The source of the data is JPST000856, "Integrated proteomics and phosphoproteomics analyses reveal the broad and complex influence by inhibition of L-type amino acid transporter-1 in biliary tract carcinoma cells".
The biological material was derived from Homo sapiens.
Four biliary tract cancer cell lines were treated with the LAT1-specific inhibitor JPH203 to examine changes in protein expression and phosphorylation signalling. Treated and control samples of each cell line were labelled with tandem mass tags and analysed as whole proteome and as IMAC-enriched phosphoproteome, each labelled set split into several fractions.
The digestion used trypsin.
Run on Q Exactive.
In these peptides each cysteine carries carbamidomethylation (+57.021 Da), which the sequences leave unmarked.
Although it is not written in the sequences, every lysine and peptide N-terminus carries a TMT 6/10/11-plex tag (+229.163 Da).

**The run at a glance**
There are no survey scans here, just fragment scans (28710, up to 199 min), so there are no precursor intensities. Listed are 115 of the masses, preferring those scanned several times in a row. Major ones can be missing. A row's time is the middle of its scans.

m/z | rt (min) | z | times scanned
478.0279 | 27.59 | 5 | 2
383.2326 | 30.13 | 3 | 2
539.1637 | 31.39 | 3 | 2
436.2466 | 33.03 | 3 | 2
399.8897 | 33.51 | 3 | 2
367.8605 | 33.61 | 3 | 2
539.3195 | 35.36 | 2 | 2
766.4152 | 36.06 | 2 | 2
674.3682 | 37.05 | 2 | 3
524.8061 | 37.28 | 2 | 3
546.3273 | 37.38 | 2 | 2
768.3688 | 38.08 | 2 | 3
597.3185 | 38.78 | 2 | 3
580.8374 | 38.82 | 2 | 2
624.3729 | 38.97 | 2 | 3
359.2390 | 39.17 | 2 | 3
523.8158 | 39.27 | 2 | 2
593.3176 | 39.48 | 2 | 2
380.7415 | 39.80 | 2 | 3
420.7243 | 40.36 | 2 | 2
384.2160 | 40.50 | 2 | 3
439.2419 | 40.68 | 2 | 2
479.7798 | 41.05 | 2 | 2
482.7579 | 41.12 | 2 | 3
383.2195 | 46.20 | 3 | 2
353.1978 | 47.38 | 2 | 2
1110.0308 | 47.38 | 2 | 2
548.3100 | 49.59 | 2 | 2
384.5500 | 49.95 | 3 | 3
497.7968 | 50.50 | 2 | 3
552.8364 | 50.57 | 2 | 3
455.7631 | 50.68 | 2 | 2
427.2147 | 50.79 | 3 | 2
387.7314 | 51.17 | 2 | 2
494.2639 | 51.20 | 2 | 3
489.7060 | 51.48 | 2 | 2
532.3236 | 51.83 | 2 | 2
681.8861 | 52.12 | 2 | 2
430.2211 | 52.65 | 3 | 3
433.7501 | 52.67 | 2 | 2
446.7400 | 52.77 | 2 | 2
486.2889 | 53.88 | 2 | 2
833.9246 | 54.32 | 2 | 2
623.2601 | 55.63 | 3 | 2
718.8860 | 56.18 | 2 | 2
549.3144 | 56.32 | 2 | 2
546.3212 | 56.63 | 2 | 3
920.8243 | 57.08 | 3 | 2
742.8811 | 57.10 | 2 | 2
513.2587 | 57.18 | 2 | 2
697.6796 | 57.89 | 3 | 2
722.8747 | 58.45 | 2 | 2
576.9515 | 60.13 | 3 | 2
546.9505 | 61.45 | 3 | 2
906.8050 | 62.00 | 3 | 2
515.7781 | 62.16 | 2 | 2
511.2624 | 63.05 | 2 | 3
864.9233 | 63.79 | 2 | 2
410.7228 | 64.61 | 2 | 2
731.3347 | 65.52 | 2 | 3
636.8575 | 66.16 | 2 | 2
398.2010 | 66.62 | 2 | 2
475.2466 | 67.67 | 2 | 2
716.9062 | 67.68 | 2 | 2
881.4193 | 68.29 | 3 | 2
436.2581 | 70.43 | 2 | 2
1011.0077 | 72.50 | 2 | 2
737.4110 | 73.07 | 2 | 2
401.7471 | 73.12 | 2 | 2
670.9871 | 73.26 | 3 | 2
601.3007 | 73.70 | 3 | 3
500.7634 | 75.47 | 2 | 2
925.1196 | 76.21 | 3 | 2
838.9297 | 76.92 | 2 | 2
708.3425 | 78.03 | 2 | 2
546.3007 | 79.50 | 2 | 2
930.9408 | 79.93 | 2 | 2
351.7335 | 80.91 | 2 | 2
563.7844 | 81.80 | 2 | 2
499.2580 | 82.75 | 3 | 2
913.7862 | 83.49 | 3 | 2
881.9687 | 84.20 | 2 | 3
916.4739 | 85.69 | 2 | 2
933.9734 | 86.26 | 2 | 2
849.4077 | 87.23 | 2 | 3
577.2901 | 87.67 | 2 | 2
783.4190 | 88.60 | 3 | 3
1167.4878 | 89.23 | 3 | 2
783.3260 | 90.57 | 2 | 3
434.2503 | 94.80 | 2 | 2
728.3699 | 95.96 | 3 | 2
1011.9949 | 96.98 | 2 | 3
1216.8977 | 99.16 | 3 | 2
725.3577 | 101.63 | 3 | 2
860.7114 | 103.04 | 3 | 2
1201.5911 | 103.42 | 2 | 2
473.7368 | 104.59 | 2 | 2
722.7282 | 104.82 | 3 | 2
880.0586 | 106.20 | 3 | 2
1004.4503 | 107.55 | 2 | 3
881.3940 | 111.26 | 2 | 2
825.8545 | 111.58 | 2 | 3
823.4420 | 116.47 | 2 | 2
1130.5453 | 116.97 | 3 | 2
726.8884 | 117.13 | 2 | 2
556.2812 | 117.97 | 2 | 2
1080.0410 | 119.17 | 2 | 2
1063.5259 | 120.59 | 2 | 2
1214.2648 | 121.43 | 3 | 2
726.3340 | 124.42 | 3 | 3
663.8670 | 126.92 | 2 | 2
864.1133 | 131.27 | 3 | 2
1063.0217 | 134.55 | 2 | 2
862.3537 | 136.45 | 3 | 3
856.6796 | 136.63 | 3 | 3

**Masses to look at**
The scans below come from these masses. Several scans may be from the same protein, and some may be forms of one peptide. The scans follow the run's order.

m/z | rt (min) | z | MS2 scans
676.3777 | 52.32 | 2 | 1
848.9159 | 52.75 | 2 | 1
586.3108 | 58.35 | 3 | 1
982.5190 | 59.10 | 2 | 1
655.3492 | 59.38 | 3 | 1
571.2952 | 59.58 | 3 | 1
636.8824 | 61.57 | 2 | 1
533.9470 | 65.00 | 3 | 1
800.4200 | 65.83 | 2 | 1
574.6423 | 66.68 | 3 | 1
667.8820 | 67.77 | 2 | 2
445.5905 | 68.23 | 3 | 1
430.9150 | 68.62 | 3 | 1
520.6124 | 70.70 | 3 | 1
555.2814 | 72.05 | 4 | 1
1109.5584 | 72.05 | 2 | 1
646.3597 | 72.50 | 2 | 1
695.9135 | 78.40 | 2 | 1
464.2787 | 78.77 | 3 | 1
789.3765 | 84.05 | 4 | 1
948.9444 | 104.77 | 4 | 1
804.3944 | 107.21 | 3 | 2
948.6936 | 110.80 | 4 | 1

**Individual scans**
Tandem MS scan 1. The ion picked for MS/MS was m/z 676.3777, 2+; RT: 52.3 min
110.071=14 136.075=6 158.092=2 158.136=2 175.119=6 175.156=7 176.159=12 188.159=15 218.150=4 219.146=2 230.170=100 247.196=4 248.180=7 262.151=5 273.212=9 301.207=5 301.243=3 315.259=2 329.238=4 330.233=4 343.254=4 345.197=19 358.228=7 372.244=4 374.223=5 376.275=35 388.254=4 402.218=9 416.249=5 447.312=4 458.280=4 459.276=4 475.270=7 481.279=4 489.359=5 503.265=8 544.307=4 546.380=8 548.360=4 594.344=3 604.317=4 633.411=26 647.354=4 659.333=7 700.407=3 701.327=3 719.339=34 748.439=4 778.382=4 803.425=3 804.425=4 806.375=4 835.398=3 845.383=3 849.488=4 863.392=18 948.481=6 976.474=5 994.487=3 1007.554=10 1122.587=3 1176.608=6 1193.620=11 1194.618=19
Ions assigned:
y1 +K	376.275
y2 +I	489.359
y3 +G	546.380
y4 +S	633.411
y5 +D	748.439
y6 +T	849.488
y8 +GT	1007.554
b1 +D	345.197
b2 +G	402.218
b3 +T	503.265
b4 +T	604.317
b5 +D	719.339
b6 +S	806.375
b7 +G	863.392
b8 +I	976.474
b5-H2O	701.327
b7-H2O	845.383
a2	374.223
a3	475.270
a6	778.382
a7	835.398
a8	948.481
intact tag	230.170
Proposed peptides:
1. DGTTDSGIK, 99%
From: Pre-mRNA-splicing factor RBM22 (RBM22, Q9NW64)

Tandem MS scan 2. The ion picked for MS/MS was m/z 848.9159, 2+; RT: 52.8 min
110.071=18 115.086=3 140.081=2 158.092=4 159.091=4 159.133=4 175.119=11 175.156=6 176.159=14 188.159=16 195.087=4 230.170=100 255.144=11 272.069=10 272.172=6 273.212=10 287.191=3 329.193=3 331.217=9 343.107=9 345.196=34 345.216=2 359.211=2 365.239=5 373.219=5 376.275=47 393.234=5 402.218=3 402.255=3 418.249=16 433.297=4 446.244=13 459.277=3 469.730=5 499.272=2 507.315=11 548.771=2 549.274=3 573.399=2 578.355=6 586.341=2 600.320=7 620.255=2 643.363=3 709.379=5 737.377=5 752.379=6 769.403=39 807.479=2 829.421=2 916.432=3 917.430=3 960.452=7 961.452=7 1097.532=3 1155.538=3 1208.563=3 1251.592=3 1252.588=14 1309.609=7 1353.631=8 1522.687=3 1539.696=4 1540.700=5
Ions assigned:
y1 +R	175.119
y2 +P	272.172
y3 +T	373.219
y9	960.452
y12 +PGH	1251.592
b1 +D	345.196
b2 +T	446.244
b4 +PG	600.320
b5 +H	737.377
b8++ +GSG	469.730
y1-NH3	158.092
y2-NH3	255.144
a2	418.249
a5	709.379
immonium H	110.071
immonium W	159.091
intact tag	230.170
y9 isotope	961.452
Proposed peptides:
1. DTPGHGSGWAETPR, 99%
From: Splicing factor 3B subunit 1 (SF3B1, O75533)

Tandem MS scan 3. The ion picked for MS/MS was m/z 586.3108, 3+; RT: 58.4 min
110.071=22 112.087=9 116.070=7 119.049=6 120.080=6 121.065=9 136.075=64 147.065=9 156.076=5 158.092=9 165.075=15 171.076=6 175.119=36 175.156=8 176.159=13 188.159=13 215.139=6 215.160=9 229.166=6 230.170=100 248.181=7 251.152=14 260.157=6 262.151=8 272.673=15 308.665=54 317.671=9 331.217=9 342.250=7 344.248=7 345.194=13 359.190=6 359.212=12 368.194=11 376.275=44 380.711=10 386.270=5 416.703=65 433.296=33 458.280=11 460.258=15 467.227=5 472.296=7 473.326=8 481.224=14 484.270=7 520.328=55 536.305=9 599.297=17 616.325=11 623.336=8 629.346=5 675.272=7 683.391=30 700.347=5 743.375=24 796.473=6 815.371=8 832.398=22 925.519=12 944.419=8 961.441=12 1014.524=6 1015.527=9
Ions assigned:
y1 +K	376.275
y2 +G	433.296
y3 +S	520.328
y4 +Y	683.391
y5 +I	796.473
y6 +E	925.519
b1 +R	386.270
b2++ +D	251.152
b3 +N[Deamidated]	616.325
b3++	308.665
b4++ +T	359.190
b5 +N[Deamidated]	832.398
b5++	416.703
b6 +E	961.441
b6++	481.224
b2-NH3	484.270
b3-NH3	599.297
b4-NH3	700.347
b5-NH3	815.371
b6-NH3	944.419
immonium R-NH3	112.087
immonium Y	136.075
intact tag	230.170
Proposed peptides:
1. RDN[Deamidated]TN[Deamidated]EIYSGK, 99%
From: Integrin beta-1 (ITGB1, P05556)

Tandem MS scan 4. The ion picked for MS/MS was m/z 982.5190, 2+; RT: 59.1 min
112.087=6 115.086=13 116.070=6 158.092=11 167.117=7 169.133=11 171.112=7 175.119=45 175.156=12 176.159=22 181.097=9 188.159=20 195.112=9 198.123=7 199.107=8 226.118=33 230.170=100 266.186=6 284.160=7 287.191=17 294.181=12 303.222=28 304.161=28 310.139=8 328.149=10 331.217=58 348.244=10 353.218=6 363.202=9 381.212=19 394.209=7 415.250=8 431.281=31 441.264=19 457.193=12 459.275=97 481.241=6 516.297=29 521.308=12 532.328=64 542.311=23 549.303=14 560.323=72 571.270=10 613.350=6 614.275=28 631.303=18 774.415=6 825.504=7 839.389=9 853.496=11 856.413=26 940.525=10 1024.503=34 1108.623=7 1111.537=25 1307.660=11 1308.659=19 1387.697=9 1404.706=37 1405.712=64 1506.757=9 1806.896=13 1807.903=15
Ions assigned:
y1 +R	175.119
y2 +E	304.161
y5 +PTE	631.303
y7 +PQ	856.413
y9 +PA	1024.503
y10 +S	1111.537
y12 +PV	1307.660
y13 +P	1404.706
b1 +T	331.217
b2 +Q	459.275
b3 +T	560.323
b6 +PPV	853.496
b7 +S	940.525
b9 +PA	1108.623
y1-NH3	158.092
y5-NH3	614.275
y7-NH3	839.389
b2-H2O	441.264
b3-H2O	542.311
a1	303.222
a2	431.281
a3	532.328
a6	825.504
int(PP-CO)	167.117
int(TP-CO)	171.112
int(TP-H2O)	181.097
int(PP)	195.112
int(PQ-CO)	198.123
int(TP)	199.107
int(PQ)	226.118
int(PVS)	284.160
int(PPV)	294.181
int(PTE-H2O)	310.139
int(PTE)	328.149
int(PPVS)	381.212
int(PAPQ)	394.209
int(PTEE)	457.193
int(PPVSPA)	549.303
immonium R-NH3	112.087
intact tag	230.170
Proposed peptides:
1. TQTPPVSPAPQPTEER, 99%
From: Src substrate cortactin (CTTN, Q14247)

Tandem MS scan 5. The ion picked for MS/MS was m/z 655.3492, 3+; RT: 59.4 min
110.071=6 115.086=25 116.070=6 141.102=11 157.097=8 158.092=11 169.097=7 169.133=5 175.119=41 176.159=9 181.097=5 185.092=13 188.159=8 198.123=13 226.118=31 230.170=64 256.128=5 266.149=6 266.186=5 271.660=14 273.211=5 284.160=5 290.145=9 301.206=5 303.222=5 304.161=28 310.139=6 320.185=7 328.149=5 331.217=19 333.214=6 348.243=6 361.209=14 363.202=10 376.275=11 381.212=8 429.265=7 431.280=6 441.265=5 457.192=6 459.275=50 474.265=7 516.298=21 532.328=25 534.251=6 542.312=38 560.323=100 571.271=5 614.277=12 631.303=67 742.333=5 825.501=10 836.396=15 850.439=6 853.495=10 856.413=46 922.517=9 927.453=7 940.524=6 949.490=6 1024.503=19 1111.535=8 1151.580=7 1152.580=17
The same neutral mass as scan 4, at another charge and at about the same time. The peaks in common include scan 4's b6, b7, y1, y2, y5, y7, y9 and y10.
Ions assigned:
y1 +R	175.119
y2 +E	304.161
y4 +TE	534.251
y5 +P	631.303
y7 +PQ	856.413
y8 +A	927.453
y9 +P	1024.503
y10 +S	1111.535
b1 +T	331.217
b2 +Q	459.275
b3 +T	560.323
b6 +PPV	853.495
b7 +S	940.524
y1-NH3	158.092
y5-NH3	614.277
y6-NH3	742.333
b2-H2O	441.265
b3-H2O	542.312
b7-H2O	922.517
a1	303.222
a2	431.280
a3	532.328
a6	825.501
int(PA-CO)	141.102
int(SP-CO)	157.097
int(PA)	169.097
int(SP)	185.092
int(PQ-CO)	198.123
int(PQ)	226.118
int(SPA)	256.128
int(PAP)	266.149
int(PVS)	284.160
int(PTE-H2O)	310.139
int(PTE)	328.149
int(PPVS)	381.212
int(PTEE)	457.192
intact tag	230.170
Proposed peptides:
1. TQTPPVSPAPQPTEER, 99%
From: Src substrate cortactin (CTTN, Q14247)

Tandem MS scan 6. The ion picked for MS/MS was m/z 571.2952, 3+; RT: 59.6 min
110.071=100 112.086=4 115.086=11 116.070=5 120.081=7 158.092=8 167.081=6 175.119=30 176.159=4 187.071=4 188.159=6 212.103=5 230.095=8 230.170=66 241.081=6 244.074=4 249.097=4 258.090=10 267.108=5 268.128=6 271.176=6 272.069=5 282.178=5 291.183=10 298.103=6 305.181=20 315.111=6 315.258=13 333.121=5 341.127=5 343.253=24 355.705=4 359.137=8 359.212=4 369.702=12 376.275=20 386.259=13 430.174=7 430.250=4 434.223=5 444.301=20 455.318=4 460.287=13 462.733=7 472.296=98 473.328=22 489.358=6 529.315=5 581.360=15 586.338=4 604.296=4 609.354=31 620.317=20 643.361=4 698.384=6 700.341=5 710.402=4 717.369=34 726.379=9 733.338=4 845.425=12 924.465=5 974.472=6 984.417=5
Ions assigned:
y1 +R	175.119
y4 +TAI	460.287
y5 +C	620.317
y6 +P	717.369
y8 +GA	845.425
y9 +E	974.472
b1 +L	343.253
b2 +E	472.296
b3 +H	609.354
b3++	305.181
b4++ +E	369.702
b5++ +E	434.223
b6 +G	924.465
b6++	462.733
y1-NH3	158.092
y2-NH3	271.176
y6-NH3	700.341
a1	315.258
a2	444.301
a3	581.360
int(EG)	187.071
int(PC-CO)	230.095
int(EH-H2O)	249.097
int(PC)	258.090
int(EH)	267.108
int(CTA-H2O)	315.111
int(CTA)	333.121
int(PCT-H2O)	341.127
int(PCT)	359.137
int(APCT)	430.174
immonium H	110.071
immonium R-NH3	112.086
intact tag	230.170
Proposed peptides:
1. LEHEEGAPCTAIR, 99%
From: Cyclin-dependent kinase 17 (CDK17, Q00537) (or a close relative)

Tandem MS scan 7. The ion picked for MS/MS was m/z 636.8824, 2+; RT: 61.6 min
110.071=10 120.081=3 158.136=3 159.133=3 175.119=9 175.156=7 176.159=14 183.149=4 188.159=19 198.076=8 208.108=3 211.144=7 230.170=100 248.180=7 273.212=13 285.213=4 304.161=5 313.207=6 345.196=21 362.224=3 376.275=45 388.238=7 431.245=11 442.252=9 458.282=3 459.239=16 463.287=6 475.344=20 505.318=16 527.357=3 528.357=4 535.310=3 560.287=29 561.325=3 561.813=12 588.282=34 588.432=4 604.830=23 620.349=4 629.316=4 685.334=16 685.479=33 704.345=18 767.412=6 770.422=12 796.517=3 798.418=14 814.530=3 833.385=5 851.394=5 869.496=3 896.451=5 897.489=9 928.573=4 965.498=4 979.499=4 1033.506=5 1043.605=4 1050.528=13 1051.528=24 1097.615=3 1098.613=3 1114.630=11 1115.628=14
Ions assigned:
y1 +K	376.275
y2 +V	475.344
y3 +I	588.432
y4 +P	685.479
y5 +E	814.530
y6 +N	928.573
b1 +D	345.196
b2 +N	459.239
b3 +E	588.282
b4 +P	685.334
b5 +I	798.418
b6 +V	897.489
y5-H2O	796.517
a2	431.245
a3	560.287
a5	770.422
a6	869.496
intact tag	230.170
Proposed peptides:
1. DNEPIVK, 99%
From: Cyclin-dependent kinase 17 (CDK17, Q00537)

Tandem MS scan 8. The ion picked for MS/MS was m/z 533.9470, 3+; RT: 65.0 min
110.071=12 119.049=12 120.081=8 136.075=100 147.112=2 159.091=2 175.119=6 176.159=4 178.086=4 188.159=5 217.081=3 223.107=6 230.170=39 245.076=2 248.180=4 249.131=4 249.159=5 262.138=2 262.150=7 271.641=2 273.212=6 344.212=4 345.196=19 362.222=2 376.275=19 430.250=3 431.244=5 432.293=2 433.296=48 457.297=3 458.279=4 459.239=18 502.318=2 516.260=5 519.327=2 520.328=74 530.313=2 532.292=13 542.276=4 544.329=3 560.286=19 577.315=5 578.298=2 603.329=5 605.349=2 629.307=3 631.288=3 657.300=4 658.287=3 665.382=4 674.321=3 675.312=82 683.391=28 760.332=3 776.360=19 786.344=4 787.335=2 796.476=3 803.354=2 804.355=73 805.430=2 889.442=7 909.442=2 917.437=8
Compared with scan 3, this peptide measures about 157.09 Da lighter. Shared peaks include scan 3's y1, y2, y3, y4 and y5. Moved by the same mass: that scan's b3 to 459.239 (b2 here), b5 to 675.312 (b4 here), b6 to 804.355 (b5 here).
Ions assigned:
y1 +K	376.275
y2 +G	433.296
y3 +S	520.328
y4 +Y	683.391
y5 +I	796.476
b1 +D	345.196
b2 +N	459.239
b3 +T	560.286
b4 +N[Deamidated]	675.312
b5 +E	804.355
b6 +I	917.437
y3-H2O	502.318
y4-H2O	665.382
b3-H2O	542.276
b4-H2O	657.300
b4-NH3	658.287
b5-H2O	786.344
b5-NH3	787.335
a2	431.244
a3	532.292
a5	776.360
a6	889.442
int(TN[Deamidated])	217.081
int(N[Deamidated]E)	245.076
immonium Y	136.075
intact tag	230.170
Proposed peptides:
1. DNTN[Deamidated]EIYSGK, 99%
From: Integrin beta-1 (ITGB1, P05556)

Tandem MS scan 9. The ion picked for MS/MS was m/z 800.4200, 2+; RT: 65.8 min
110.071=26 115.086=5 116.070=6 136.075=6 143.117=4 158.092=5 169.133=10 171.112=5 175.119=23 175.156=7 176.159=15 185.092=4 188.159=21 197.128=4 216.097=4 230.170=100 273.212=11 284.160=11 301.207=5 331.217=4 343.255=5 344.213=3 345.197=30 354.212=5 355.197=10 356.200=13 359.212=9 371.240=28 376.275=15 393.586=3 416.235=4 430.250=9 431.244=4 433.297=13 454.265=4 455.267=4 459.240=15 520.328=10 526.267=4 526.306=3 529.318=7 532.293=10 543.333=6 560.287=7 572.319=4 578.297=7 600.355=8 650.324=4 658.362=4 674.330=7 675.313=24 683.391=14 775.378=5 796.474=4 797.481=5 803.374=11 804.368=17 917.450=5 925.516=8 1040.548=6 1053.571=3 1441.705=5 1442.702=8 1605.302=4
The same neutral mass as scan 8, in a different charge state. Shared peaks include that scan's b3, b4, b6, y1, y2, y3, y4 and y5.
Ions assigned:
y1 +K	376.275
y2 +G	433.297
y3 +S	520.328
y4 +Y	683.391
y5 +I	796.474
y6 +E	925.516
y7 +N[Deamidated]	1040.548
b1 +D	345.197
b2 +N	459.240
b3 +T	560.287
b4 +N[Deamidated]	675.313
b6 +EI	917.450
a2	431.244
a3	532.293
immonium Y	136.075
intact tag	230.170
Proposed peptides:
1. DNTN[Deamidated]EIYSGK, 99%
From: Integrin beta-1 (ITGB1, P05556)

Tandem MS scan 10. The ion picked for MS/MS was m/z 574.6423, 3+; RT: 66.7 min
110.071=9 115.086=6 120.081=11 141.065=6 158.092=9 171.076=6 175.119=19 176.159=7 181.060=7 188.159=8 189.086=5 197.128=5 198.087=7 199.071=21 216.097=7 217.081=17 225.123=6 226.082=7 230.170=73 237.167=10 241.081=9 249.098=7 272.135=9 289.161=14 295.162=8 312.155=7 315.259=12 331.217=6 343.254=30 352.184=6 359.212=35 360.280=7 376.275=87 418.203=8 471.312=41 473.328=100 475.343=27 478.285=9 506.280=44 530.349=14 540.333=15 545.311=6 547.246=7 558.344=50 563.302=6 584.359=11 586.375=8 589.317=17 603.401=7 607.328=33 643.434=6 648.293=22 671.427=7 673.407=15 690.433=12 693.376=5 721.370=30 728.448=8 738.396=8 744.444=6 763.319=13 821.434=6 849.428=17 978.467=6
Ions assigned:
y1 +K	376.275
y2 +P	473.328
y2++	237.167
y4 +AE	673.407
y5 +A	744.444
b1 +E	359.212
b2 +F	506.280
b3 +T	607.328
b4 +N	721.370
b5 +Q	849.428
b6 +E	978.467
y3-H2O	584.359
b3-H2O	589.317
a1	331.217
a2	478.285
a4	693.376
a5	821.434
int(TN-H2O)	198.087
int(TN)	216.097
immonium F	120.081
intact tag	230.170
Proposed peptides:
1. EFTNQEAAEPK, 99%
From: Leucine-rich repeat flightless-interacting protein 1 (LRRFIP1, Q32MZ4)

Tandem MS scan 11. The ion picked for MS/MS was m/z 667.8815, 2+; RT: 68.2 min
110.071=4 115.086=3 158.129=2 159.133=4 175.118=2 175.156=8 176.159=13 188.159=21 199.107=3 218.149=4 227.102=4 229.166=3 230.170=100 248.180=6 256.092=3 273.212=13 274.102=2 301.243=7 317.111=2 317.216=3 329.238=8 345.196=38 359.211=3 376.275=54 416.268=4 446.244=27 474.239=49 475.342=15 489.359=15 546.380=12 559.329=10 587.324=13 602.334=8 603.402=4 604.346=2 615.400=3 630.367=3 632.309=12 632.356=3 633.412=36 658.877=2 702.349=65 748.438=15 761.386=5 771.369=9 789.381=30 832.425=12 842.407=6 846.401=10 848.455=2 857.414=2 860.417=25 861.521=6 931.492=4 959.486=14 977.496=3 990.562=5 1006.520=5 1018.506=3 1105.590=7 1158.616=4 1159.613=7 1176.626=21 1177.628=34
Ions assigned:
y1 +K	376.275
y2 +V	475.342
y3 +A	546.380
y4 +S	633.412
y5 +D	748.438
y6 +I	861.521
y7 +E	990.562
b1 +D	345.196
b2 +E	474.239
b3 +I	587.324
b4 +D	702.349
b5 +S	789.381
b6 +A	860.417
b7 +V	959.486
y4-H2O	615.400
b5-H2O	771.369
b6-H2O	842.407
a2	446.244
a3	559.329
a5	761.386
a6	832.425
a7	931.492
parent-H2O++	658.877
int(DSA-H2O)	256.092
int(DSA)	274.102
intact tag	230.170
Proposed peptides:
1. DEIDSAVK, 99%
From: Tryptophan--tRNA ligase, cytoplasmic (WARS1, P23381)

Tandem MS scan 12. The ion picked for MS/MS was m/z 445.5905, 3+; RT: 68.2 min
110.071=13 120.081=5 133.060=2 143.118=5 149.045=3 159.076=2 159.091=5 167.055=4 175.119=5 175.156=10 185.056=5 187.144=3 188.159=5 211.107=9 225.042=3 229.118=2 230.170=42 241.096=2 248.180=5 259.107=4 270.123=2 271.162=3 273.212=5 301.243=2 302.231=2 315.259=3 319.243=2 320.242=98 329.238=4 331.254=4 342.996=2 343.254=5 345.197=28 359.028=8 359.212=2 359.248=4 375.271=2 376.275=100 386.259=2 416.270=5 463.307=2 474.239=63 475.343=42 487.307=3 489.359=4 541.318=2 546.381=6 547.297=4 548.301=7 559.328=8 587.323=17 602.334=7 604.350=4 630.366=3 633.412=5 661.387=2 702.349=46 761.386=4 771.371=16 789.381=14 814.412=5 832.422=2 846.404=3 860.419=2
The same neutral mass as scan 11, in a different charge state and at about the same time. Recurring here: scan 11's b3, b4, b5, b6, y1, y2, y3 and y4.
Ions assigned:
y1 +K	376.275
y2 +V	475.343
y3 +A	546.381
y4 +S	633.412
b1 +D	345.197
b2 +E	474.239
b3 +I	587.323
b4 +D	702.349
b5 +S	789.381
b6 +A	860.419
y1-NH3	359.248
b5-H2O	771.371
a3	559.328
a5	761.386
a6	832.422
int(SA)	159.076
int(ID)	229.118
intact tag	230.170
Proposed peptides:
1. DEIDSAVK, 99%
From: Tryptophan--tRNA ligase, cytoplasmic (WARS1, P23381)

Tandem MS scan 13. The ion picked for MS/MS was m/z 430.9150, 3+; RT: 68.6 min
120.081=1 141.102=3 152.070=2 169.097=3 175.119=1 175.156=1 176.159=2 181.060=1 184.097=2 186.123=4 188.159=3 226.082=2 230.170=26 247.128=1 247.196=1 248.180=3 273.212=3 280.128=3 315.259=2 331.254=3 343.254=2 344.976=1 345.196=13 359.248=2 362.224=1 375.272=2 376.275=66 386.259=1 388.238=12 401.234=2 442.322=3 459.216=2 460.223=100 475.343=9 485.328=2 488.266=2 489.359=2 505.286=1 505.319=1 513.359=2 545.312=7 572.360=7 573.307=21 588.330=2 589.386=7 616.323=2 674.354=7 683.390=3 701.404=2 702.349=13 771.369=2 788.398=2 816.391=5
Ions assigned:
y1 +K	376.275
y2 +V	475.343
y3 +N	589.386
b1 +D	345.196
b2 +D	460.223
b3 +L	573.307
b4 +E	702.349
b5 +N	816.391
y1-NH3	359.248
y3-NH3	572.360
y4-NH3	701.404
a3	545.312
a4	674.354
a5	788.398
intact tag	230.170
Proposed peptides:
1. DDLENVK, 99%
From: Integrin beta-1 (ITGB1, P05556)

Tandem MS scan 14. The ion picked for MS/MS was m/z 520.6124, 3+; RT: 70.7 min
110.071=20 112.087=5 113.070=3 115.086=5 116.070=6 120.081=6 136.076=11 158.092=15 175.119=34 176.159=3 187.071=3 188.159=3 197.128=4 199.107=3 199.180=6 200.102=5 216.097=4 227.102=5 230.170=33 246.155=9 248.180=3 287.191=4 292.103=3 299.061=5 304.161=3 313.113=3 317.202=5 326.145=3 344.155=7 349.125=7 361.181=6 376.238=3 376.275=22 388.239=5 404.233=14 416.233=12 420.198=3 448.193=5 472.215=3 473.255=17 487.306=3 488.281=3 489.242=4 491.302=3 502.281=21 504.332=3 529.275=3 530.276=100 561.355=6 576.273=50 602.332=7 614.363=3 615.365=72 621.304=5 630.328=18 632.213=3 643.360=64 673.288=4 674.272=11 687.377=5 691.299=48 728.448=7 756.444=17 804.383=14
Ions assigned:
y1 +R	175.119
y2 +E	304.161
y3 +G	361.181
y4 +Q	489.242
y5 +S	576.273
y6 +N[Deamidated]	691.299
y7 +I	804.383
b1 +G	287.191
b2 +E	416.233
b3 +G	473.255
b4 +G	530.276
b5 +I	643.360
b6 +L	756.444
y1-NH3	158.092
y3-NH3	344.155
y4-NH3	472.215
y6-H2O	673.288
y6-NH3	674.272
a2	388.239
a4	502.281
a5	615.365
a6	728.448
int(EG)	187.071
int(SQ)	216.097
immonium R-NH3	112.087
intact tag	230.170
Proposed peptides:
1. GEGGILIN[Deamidated]SQGER, 99%
From: Succinate dehydrogenase [ubiquinone] flavoprotein subunit, mitochondrial (SDHA, P31040)

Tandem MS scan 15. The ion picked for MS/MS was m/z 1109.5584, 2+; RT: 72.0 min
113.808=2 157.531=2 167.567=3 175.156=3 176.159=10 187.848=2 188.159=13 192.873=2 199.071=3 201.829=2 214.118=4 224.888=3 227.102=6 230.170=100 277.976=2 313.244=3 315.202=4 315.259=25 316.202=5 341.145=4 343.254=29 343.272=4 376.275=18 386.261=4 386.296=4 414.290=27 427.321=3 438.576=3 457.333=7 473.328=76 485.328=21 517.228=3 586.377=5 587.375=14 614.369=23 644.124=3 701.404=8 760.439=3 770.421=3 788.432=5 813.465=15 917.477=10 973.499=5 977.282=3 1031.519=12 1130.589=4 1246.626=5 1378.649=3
Ions assigned:
y1 +K	376.275
y2 +P	473.328
y3 +N	587.375
y5 +PE	813.465
y6 +C	973.499
b1 +I	343.254
b2 +A	414.290
b3 +A	485.328
b4 +E	614.369
b5 +S	701.404
b6 +S	788.432
b7 +E	917.477
b8 +N	1031.519
b9 +V	1130.589
b6-H2O	770.421
a1	315.259
a2	386.296
a3	457.333
a4	586.377
a6	760.439
int(NV)	214.118
int(PE)	227.102
int(PEN)	341.145
intact tag	230.170
Proposed peptides:
1. IAAESSENVDCPENPK, 99%
From: Leucine-rich repeat flightless-interacting protein 1 (LRRFIP1, Q32MZ4)

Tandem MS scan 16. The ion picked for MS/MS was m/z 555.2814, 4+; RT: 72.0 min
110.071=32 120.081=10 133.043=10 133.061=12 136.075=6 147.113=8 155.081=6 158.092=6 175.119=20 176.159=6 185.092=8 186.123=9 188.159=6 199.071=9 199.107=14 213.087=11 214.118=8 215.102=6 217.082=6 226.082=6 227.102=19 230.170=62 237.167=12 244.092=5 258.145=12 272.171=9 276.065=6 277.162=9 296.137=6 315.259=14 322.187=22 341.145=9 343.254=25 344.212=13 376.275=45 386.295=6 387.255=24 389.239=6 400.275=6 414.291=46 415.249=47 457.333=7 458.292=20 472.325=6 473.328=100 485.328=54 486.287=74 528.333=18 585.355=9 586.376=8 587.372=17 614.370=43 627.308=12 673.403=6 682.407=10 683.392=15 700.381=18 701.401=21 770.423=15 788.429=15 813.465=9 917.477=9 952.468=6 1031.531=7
Same neutral mass as scan 15, in a different charge state and at about the same time. The peaks in common include scan 15's b4, b5, b6, b7, y1, y2, y3 and y5.
Ions assigned:
y1 +K	376.275
y2 +P	473.328
y2++	237.167
y3 +N	587.372
y5 +PE	813.465
b1 +I	343.254
b2 +A	414.291
b3 +A	485.328
b4 +E	614.370
b5 +S	701.401
b6 +S	788.429
b7 +E	917.477
b5-H2O	683.392
b6-H2O	770.423
a1	315.259
a2	386.295
a3	457.333
a4	586.376
a5	673.403
int(NV-CO)	186.123
int(ES-H2O)	199.071
int(PE-CO)	199.107
int(NV)	214.118
int(VD)	215.102
int(ES)	217.082
int(EN-H2O)	226.082
int(PE)	227.102
int(EN)	244.092
int(DC)	276.065
int(PEN)	341.145
immonium C(cam)	133.043
intact tag	230.170
Proposed peptides:
1. IAAESSENVDCPENPK, 99%
From: Leucine-rich repeat flightless-interacting protein 1 (LRRFIP1, Q32MZ4)

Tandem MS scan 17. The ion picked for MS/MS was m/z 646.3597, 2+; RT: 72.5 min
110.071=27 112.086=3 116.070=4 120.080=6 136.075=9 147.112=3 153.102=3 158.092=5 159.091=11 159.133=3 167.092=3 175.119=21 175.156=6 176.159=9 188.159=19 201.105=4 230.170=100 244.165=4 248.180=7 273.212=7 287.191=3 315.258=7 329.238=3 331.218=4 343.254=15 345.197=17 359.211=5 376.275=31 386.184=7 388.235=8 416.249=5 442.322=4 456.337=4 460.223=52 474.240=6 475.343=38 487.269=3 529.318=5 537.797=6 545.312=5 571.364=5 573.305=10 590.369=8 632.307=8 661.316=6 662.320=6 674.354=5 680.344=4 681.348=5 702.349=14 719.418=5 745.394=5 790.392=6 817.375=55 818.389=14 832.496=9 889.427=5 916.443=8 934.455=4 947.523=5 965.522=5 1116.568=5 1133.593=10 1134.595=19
Relative to scan 13, the neutral mass is about 0.98 Da heavier. The peaks in common include that scan's b1, b2, b3, b4, y1 and y2. Shifted by that mass: scan 13's b5 to 817.375, y3 to 590.369.
Ions assigned:
y1 +K	376.275
y2 +V	475.343
y3 +N[Deamidated]	590.369
y4 +E	719.418
y5 +L	832.496
y6 +D	947.523
b1 +D	345.197
b2 +D	460.223
b3 +L	573.305
b4 +E	702.349
b5 +N[Deamidated]	817.375
b6 +V	916.443
a3	545.312
a4	674.354
intact tag	230.170
Proposed peptides:
1. DDLEN[Deamidated]VK, 99%
From: Integrin beta-1 (ITGB1, P05556)

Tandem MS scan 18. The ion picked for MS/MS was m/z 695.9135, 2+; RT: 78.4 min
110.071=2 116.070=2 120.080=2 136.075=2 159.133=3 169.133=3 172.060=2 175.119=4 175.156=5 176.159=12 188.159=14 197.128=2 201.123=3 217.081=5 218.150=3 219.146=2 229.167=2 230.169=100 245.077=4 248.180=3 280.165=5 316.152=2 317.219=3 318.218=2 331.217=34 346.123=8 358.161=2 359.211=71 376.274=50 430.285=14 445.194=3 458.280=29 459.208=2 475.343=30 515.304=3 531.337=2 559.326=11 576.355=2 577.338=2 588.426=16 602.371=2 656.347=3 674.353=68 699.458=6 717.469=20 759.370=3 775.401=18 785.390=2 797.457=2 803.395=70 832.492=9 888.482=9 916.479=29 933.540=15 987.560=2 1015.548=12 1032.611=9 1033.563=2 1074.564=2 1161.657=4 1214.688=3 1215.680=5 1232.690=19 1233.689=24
Ions assigned:
y1 +K	376.274
y2 +V	475.343
y3 +I	588.426
y4 +E	717.469
y5 +D	832.492
y6 +T	933.540
y7 +V	1032.611
b1 +E	359.211
b2 +V	458.280
b3 +T	559.326
b4 +D	674.353
b5 +E	803.395
b6 +I	916.479
b7 +V	1015.548
y4-H2O	699.458
b4-H2O	656.347
b5-H2O	785.390
a1	331.217
a2	430.285
a3	531.337
a5	775.401
a6	888.482
int(VT)	201.123
int(TD)	217.081
int(DE)	245.077
int(VTD)	316.152
int(TDE)	346.123
int(DEI)	358.161
int(VTDE)	445.194
int(TDEI)	459.208
intact tag	230.169
Proposed peptides:
1. EVTDEIVK, 99%
From: Tryptophan--tRNA ligase, cytoplasmic (WARS1, P23381)

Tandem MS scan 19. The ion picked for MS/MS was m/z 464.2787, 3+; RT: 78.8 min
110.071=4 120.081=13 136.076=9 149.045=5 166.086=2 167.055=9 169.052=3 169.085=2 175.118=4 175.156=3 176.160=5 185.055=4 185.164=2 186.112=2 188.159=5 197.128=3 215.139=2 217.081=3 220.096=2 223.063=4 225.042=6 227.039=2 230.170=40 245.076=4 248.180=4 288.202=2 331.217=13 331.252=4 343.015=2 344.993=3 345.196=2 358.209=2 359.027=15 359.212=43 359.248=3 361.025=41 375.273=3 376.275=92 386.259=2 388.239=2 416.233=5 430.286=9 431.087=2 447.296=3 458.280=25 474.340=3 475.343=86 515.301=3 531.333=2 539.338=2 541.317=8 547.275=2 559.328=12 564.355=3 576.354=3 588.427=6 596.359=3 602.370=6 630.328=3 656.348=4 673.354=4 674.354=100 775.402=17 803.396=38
Same neutral mass as scan 18, at another charge and at about the same time. Shared peaks include scan 18's b1, b2, b3, b4, b5, y1, y2 and y3.
Ions assigned:
y1 +K	376.275
y2 +V	475.343
y3 +I	588.427
b1 +E	359.212
b2 +V	458.280
b3 +T	559.328
b4 +D	674.354
b5 +E	803.396
y1-NH3	359.248
b3-H2O	541.317
b4-H2O	656.348
a1	331.217
a2	430.286
a3	531.333
a5	775.402
int(TD)	217.081
int(DE)	245.076
intact tag	230.170
Proposed peptides:
1. EVTDEIVK, 99%
From: Tryptophan--tRNA ligase, cytoplasmic (WARS1, P23381)

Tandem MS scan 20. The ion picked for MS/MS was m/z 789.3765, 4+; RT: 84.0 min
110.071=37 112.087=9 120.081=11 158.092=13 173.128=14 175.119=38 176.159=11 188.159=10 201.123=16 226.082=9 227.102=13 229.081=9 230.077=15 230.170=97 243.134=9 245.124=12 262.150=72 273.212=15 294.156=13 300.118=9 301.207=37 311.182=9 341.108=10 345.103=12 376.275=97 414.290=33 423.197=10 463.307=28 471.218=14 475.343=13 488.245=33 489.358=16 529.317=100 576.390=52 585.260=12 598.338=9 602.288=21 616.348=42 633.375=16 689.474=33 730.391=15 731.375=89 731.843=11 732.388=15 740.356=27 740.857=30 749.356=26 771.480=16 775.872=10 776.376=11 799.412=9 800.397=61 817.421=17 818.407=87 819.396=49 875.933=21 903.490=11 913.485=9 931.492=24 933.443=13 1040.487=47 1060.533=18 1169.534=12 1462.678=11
Ions assigned:
y1 +R	175.119
y2 +S	262.150
y4 +PE	488.245
y5 +N	602.288
y6 +F	749.356
y9 +PGH	1040.487
y10 +E	1169.534
y13++ +PGR	740.356
y14++ +A	775.872
y15++ +S	819.396
y16++ +L	875.933
y17++ +D	933.443
b1 +A	301.207
b2 +L	414.290
b3 +D	529.317
b4 +S	616.348
b5 +N[Deamidated]	731.375
b6 +S	818.407
b7 +L	931.492
b8 +E	1060.533
y1-NH3	158.092
y2-NH3	245.124
y4-NH3	471.218
y13-NH3	1462.678
y13-NH3++	731.843
b4-H2O	598.338
b6-H2O	800.397
b7-H2O	913.485
a1	273.212
int(SL-CO)	173.128
int(SL)	201.123
int(EP)	227.102
int(ND)	230.077
int(LE)	243.134
int(PGR)	311.182
int(NDD)	345.103
immonium H	110.071
immonium R-NH3	112.087
immonium F	120.081
intact tag	230.170
y13++ isotope	740.857
y14++ isotope	776.376
Proposed peptides:
1. ALDSN[Deamidated]SLENDDLSAPGREPGHFNPESR, 90%
From: Leucine-rich repeat flightless-interacting protein 1 (LRRFIP1, Q32MZ4)

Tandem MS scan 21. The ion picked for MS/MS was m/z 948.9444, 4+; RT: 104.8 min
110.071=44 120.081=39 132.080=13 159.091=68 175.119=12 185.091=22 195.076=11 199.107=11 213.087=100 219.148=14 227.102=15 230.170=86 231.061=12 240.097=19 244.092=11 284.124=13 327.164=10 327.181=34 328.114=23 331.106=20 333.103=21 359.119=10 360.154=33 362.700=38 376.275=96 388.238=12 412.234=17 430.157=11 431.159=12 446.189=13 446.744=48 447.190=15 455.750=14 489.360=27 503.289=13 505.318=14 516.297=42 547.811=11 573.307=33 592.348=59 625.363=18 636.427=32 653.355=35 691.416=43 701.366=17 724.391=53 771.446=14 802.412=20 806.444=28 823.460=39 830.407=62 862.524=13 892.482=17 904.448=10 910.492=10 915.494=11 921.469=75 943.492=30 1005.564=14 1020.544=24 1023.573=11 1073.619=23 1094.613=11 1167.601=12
Ions assigned:
y1 +K	376.275
y2 +E	505.318
y3 +S	592.348
y4 +V	691.416
y5 +D	806.444
y6 +N[Deamidated]	921.469
y7 +V	1020.544
y8 +F	1167.601
b2 +AS	388.238
b4 +AG	516.297
b5 +H	653.355
b5++	327.181
b6 +A	724.391
b6++	362.700
b7 +V	823.460
b7++	412.234
b8 +S	910.492
b8++	455.750
b9 +I	1023.573
b10 +A	1094.613
b10++	547.811
y6-NH3	904.448
b8-H2O	892.482
b8-H2O++	446.744
b9-H2O	1005.564
b9-H2O++	503.289
a5	625.363
int(DP-CO)	185.091
int(DP)	213.087
int(DD)	231.061
int(QD)	244.092
int(DPD)	328.114
int(QDD)	359.119
int(PDF)	360.154
int(AQDD)	430.157
immonium H	110.071
immonium F	120.081
immonium W	159.091
intact tag	230.170
Proposed peptides:
1. ASAGHAVSIAQDDAGADDWETDPDFVN[Deamidated]DVSEK selected as M+1, 90%
From: Src substrate cortactin (CTTN, Q14247)

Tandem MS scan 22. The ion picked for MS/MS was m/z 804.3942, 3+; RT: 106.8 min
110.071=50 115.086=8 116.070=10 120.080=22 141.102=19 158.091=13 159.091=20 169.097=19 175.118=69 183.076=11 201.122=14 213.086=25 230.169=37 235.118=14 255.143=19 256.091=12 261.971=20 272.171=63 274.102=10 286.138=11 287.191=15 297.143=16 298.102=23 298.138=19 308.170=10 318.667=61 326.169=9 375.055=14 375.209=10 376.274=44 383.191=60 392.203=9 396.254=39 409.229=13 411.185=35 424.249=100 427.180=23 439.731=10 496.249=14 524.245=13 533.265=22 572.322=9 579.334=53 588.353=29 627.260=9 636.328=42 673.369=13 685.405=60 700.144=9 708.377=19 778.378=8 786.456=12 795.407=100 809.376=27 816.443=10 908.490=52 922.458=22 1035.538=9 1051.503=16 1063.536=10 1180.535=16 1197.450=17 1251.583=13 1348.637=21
Ions assigned:
y1 +R	175.118
y5	533.265
y7 +FE	809.376
y8 +I	922.458
y9 +E	1051.503
y10 +E	1180.535
y11 +A	1251.583
y12 +P	1348.637
b1 +G	287.191
b2 +H	424.249
b4 +PD	636.328
b4++	318.667
b5++ +L	375.209
b6++ +Q[Deamidated]	439.731
b8 +GQ	1063.536
y1-NH3	158.091
a2	396.254
a8	1035.538
int(PAE)	298.138
int(PDL)	326.169
int(PAEE)	427.180
immonium H	110.071
immonium F	120.080
intact tag	230.169
Proposed peptides:
1. GHPDLQ[Deamidated]GQPAEEIFESVGDR, 85%
2. GHPDLQGQ[Deamidated]PAEEIFESVGDR, 10%
From: Protein ERGIC-53 (LMAN1, P49257)

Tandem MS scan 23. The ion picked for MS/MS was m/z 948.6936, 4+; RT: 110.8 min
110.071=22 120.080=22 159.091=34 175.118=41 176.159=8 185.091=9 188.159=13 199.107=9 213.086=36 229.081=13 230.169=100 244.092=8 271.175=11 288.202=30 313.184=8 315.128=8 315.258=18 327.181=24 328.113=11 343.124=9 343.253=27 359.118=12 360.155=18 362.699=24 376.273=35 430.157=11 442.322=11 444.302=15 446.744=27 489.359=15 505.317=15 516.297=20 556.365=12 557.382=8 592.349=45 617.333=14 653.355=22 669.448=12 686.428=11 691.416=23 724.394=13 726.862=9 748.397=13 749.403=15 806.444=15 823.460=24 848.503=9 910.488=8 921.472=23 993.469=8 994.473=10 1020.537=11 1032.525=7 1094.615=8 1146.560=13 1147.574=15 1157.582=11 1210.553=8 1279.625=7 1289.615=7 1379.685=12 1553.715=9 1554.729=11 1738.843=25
Ions assigned:
y1 +K	376.273
y2 +E	505.317
y3 +S	592.349
y4 +V	691.416
y5 +D	806.444
y6 +N[Deamidated]	921.472
y7 +V	1020.537
y10 +PDF	1379.685
b4	516.297
b5 +H	653.355
b5++	327.181
b6 +A	724.394
b6++	362.699
b7 +V	823.460
b8 +S	910.488
b10 +IA	1094.615
b13++ +QDD	726.862
b8-H2O++	446.744
int(DAG)	244.092
int(IAQ)	313.184
int(AQD)	315.128
int(DPD)	328.113
int(QDD)	359.118
int(PDF)	360.155
int(AQDD)	430.157
immonium H	110.071
immonium F	120.080
immonium W	159.091
intact tag	230.169
Proposed peptides:
1. ASAGHAVSIAQDDAGADDWETDPDFVN[Deamidated]DVSEK, 90%
From: Src substrate cortactin (CTTN, Q14247)

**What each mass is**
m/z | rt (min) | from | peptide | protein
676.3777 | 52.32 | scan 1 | DGTTDSGIK | RBM22
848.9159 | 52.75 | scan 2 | DTPGHGSGWAETPR | SF3B1
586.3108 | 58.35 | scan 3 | RDN[Deamidated]TN[Deamidated]EIYSGK | ITGB1
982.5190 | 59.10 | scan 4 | TQTPPVSPAPQPTEER | CTTN
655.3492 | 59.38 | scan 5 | TQTPPVSPAPQPTEER | CTTN
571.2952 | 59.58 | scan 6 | LEHEEGAPCTAIR | CDK17 (or a close relative)
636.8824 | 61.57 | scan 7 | DNEPIVK | CDK17
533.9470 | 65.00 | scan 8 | DNTN[Deamidated]EIYSGK | ITGB1
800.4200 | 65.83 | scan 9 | DNTN[Deamidated]EIYSGK | ITGB1
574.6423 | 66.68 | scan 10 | EFTNQEAAEPK | LRRFIP1
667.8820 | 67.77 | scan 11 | DEIDSAVK | WARS1
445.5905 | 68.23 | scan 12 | DEIDSAVK | WARS1
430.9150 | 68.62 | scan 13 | DDLENVK | ITGB1
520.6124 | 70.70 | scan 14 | GEGGILIN[Deamidated]SQGER | SDHA
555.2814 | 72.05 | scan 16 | IAAESSENVDCPENPK | LRRFIP1
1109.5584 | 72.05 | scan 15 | IAAESSENVDCPENPK | LRRFIP1
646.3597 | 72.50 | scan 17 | DDLEN[Deamidated]VK | ITGB1
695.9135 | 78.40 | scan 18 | EVTDEIVK | WARS1
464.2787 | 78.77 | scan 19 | EVTDEIVK | WARS1
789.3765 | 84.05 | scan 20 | ALDSN[Deamidated]SLENDDLSAPGREPGHFNPESR | LRRFIP1
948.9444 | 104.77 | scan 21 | ASAGHAVSIAQDDAGADDWETDPDFVN[Deamidated]DVSEK selected as M+1 | CTTN
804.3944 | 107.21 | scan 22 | GHPDLQ[Deamidated]GQPAEEIFESVGDR (site uncertain) | LMAN1
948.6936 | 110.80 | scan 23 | ASAGHAVSIAQDDAGADDWETDPDFVN[Deamidated]DVSEK | CTTN

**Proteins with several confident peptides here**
- Scans 3, 8, 9, 13 and 17: 3 peptides of Integrin beta-1 (ITGB1, P05556). These scans cover residues 157-163 and 541-551 of its 798 residues.
- Scans 4, 5, 21 and 23: 2 peptides of Src substrate cortactin (CTTN, Q14247). These scans cover residues 4-35 and 399-414 of its 550 residues.
- Scans 6 and 7: 2 peptides of Cyclin-dependent kinase 17 (CDK17, Q00537). These scans cover residues 38-44 and 225-237 of its 523 residues. 1 of the peptides could also come from a close relative.
- Scans 10, 15, 16 and 20: 3 peptides of Leucine-rich repeat flightless-interacting protein 1 (LRRFIP1, Q32MZ4). These scans cover residues 475-485, 634-649 and 763-789 of its 808 residues.
- Scans 11, 12, 18 and 19: 2 peptides of Tryptophan--tRNA ligase, cytoplasmic (WARS1, P23381). These scans cover residues 34-41 and 451-458 of its 471 residues.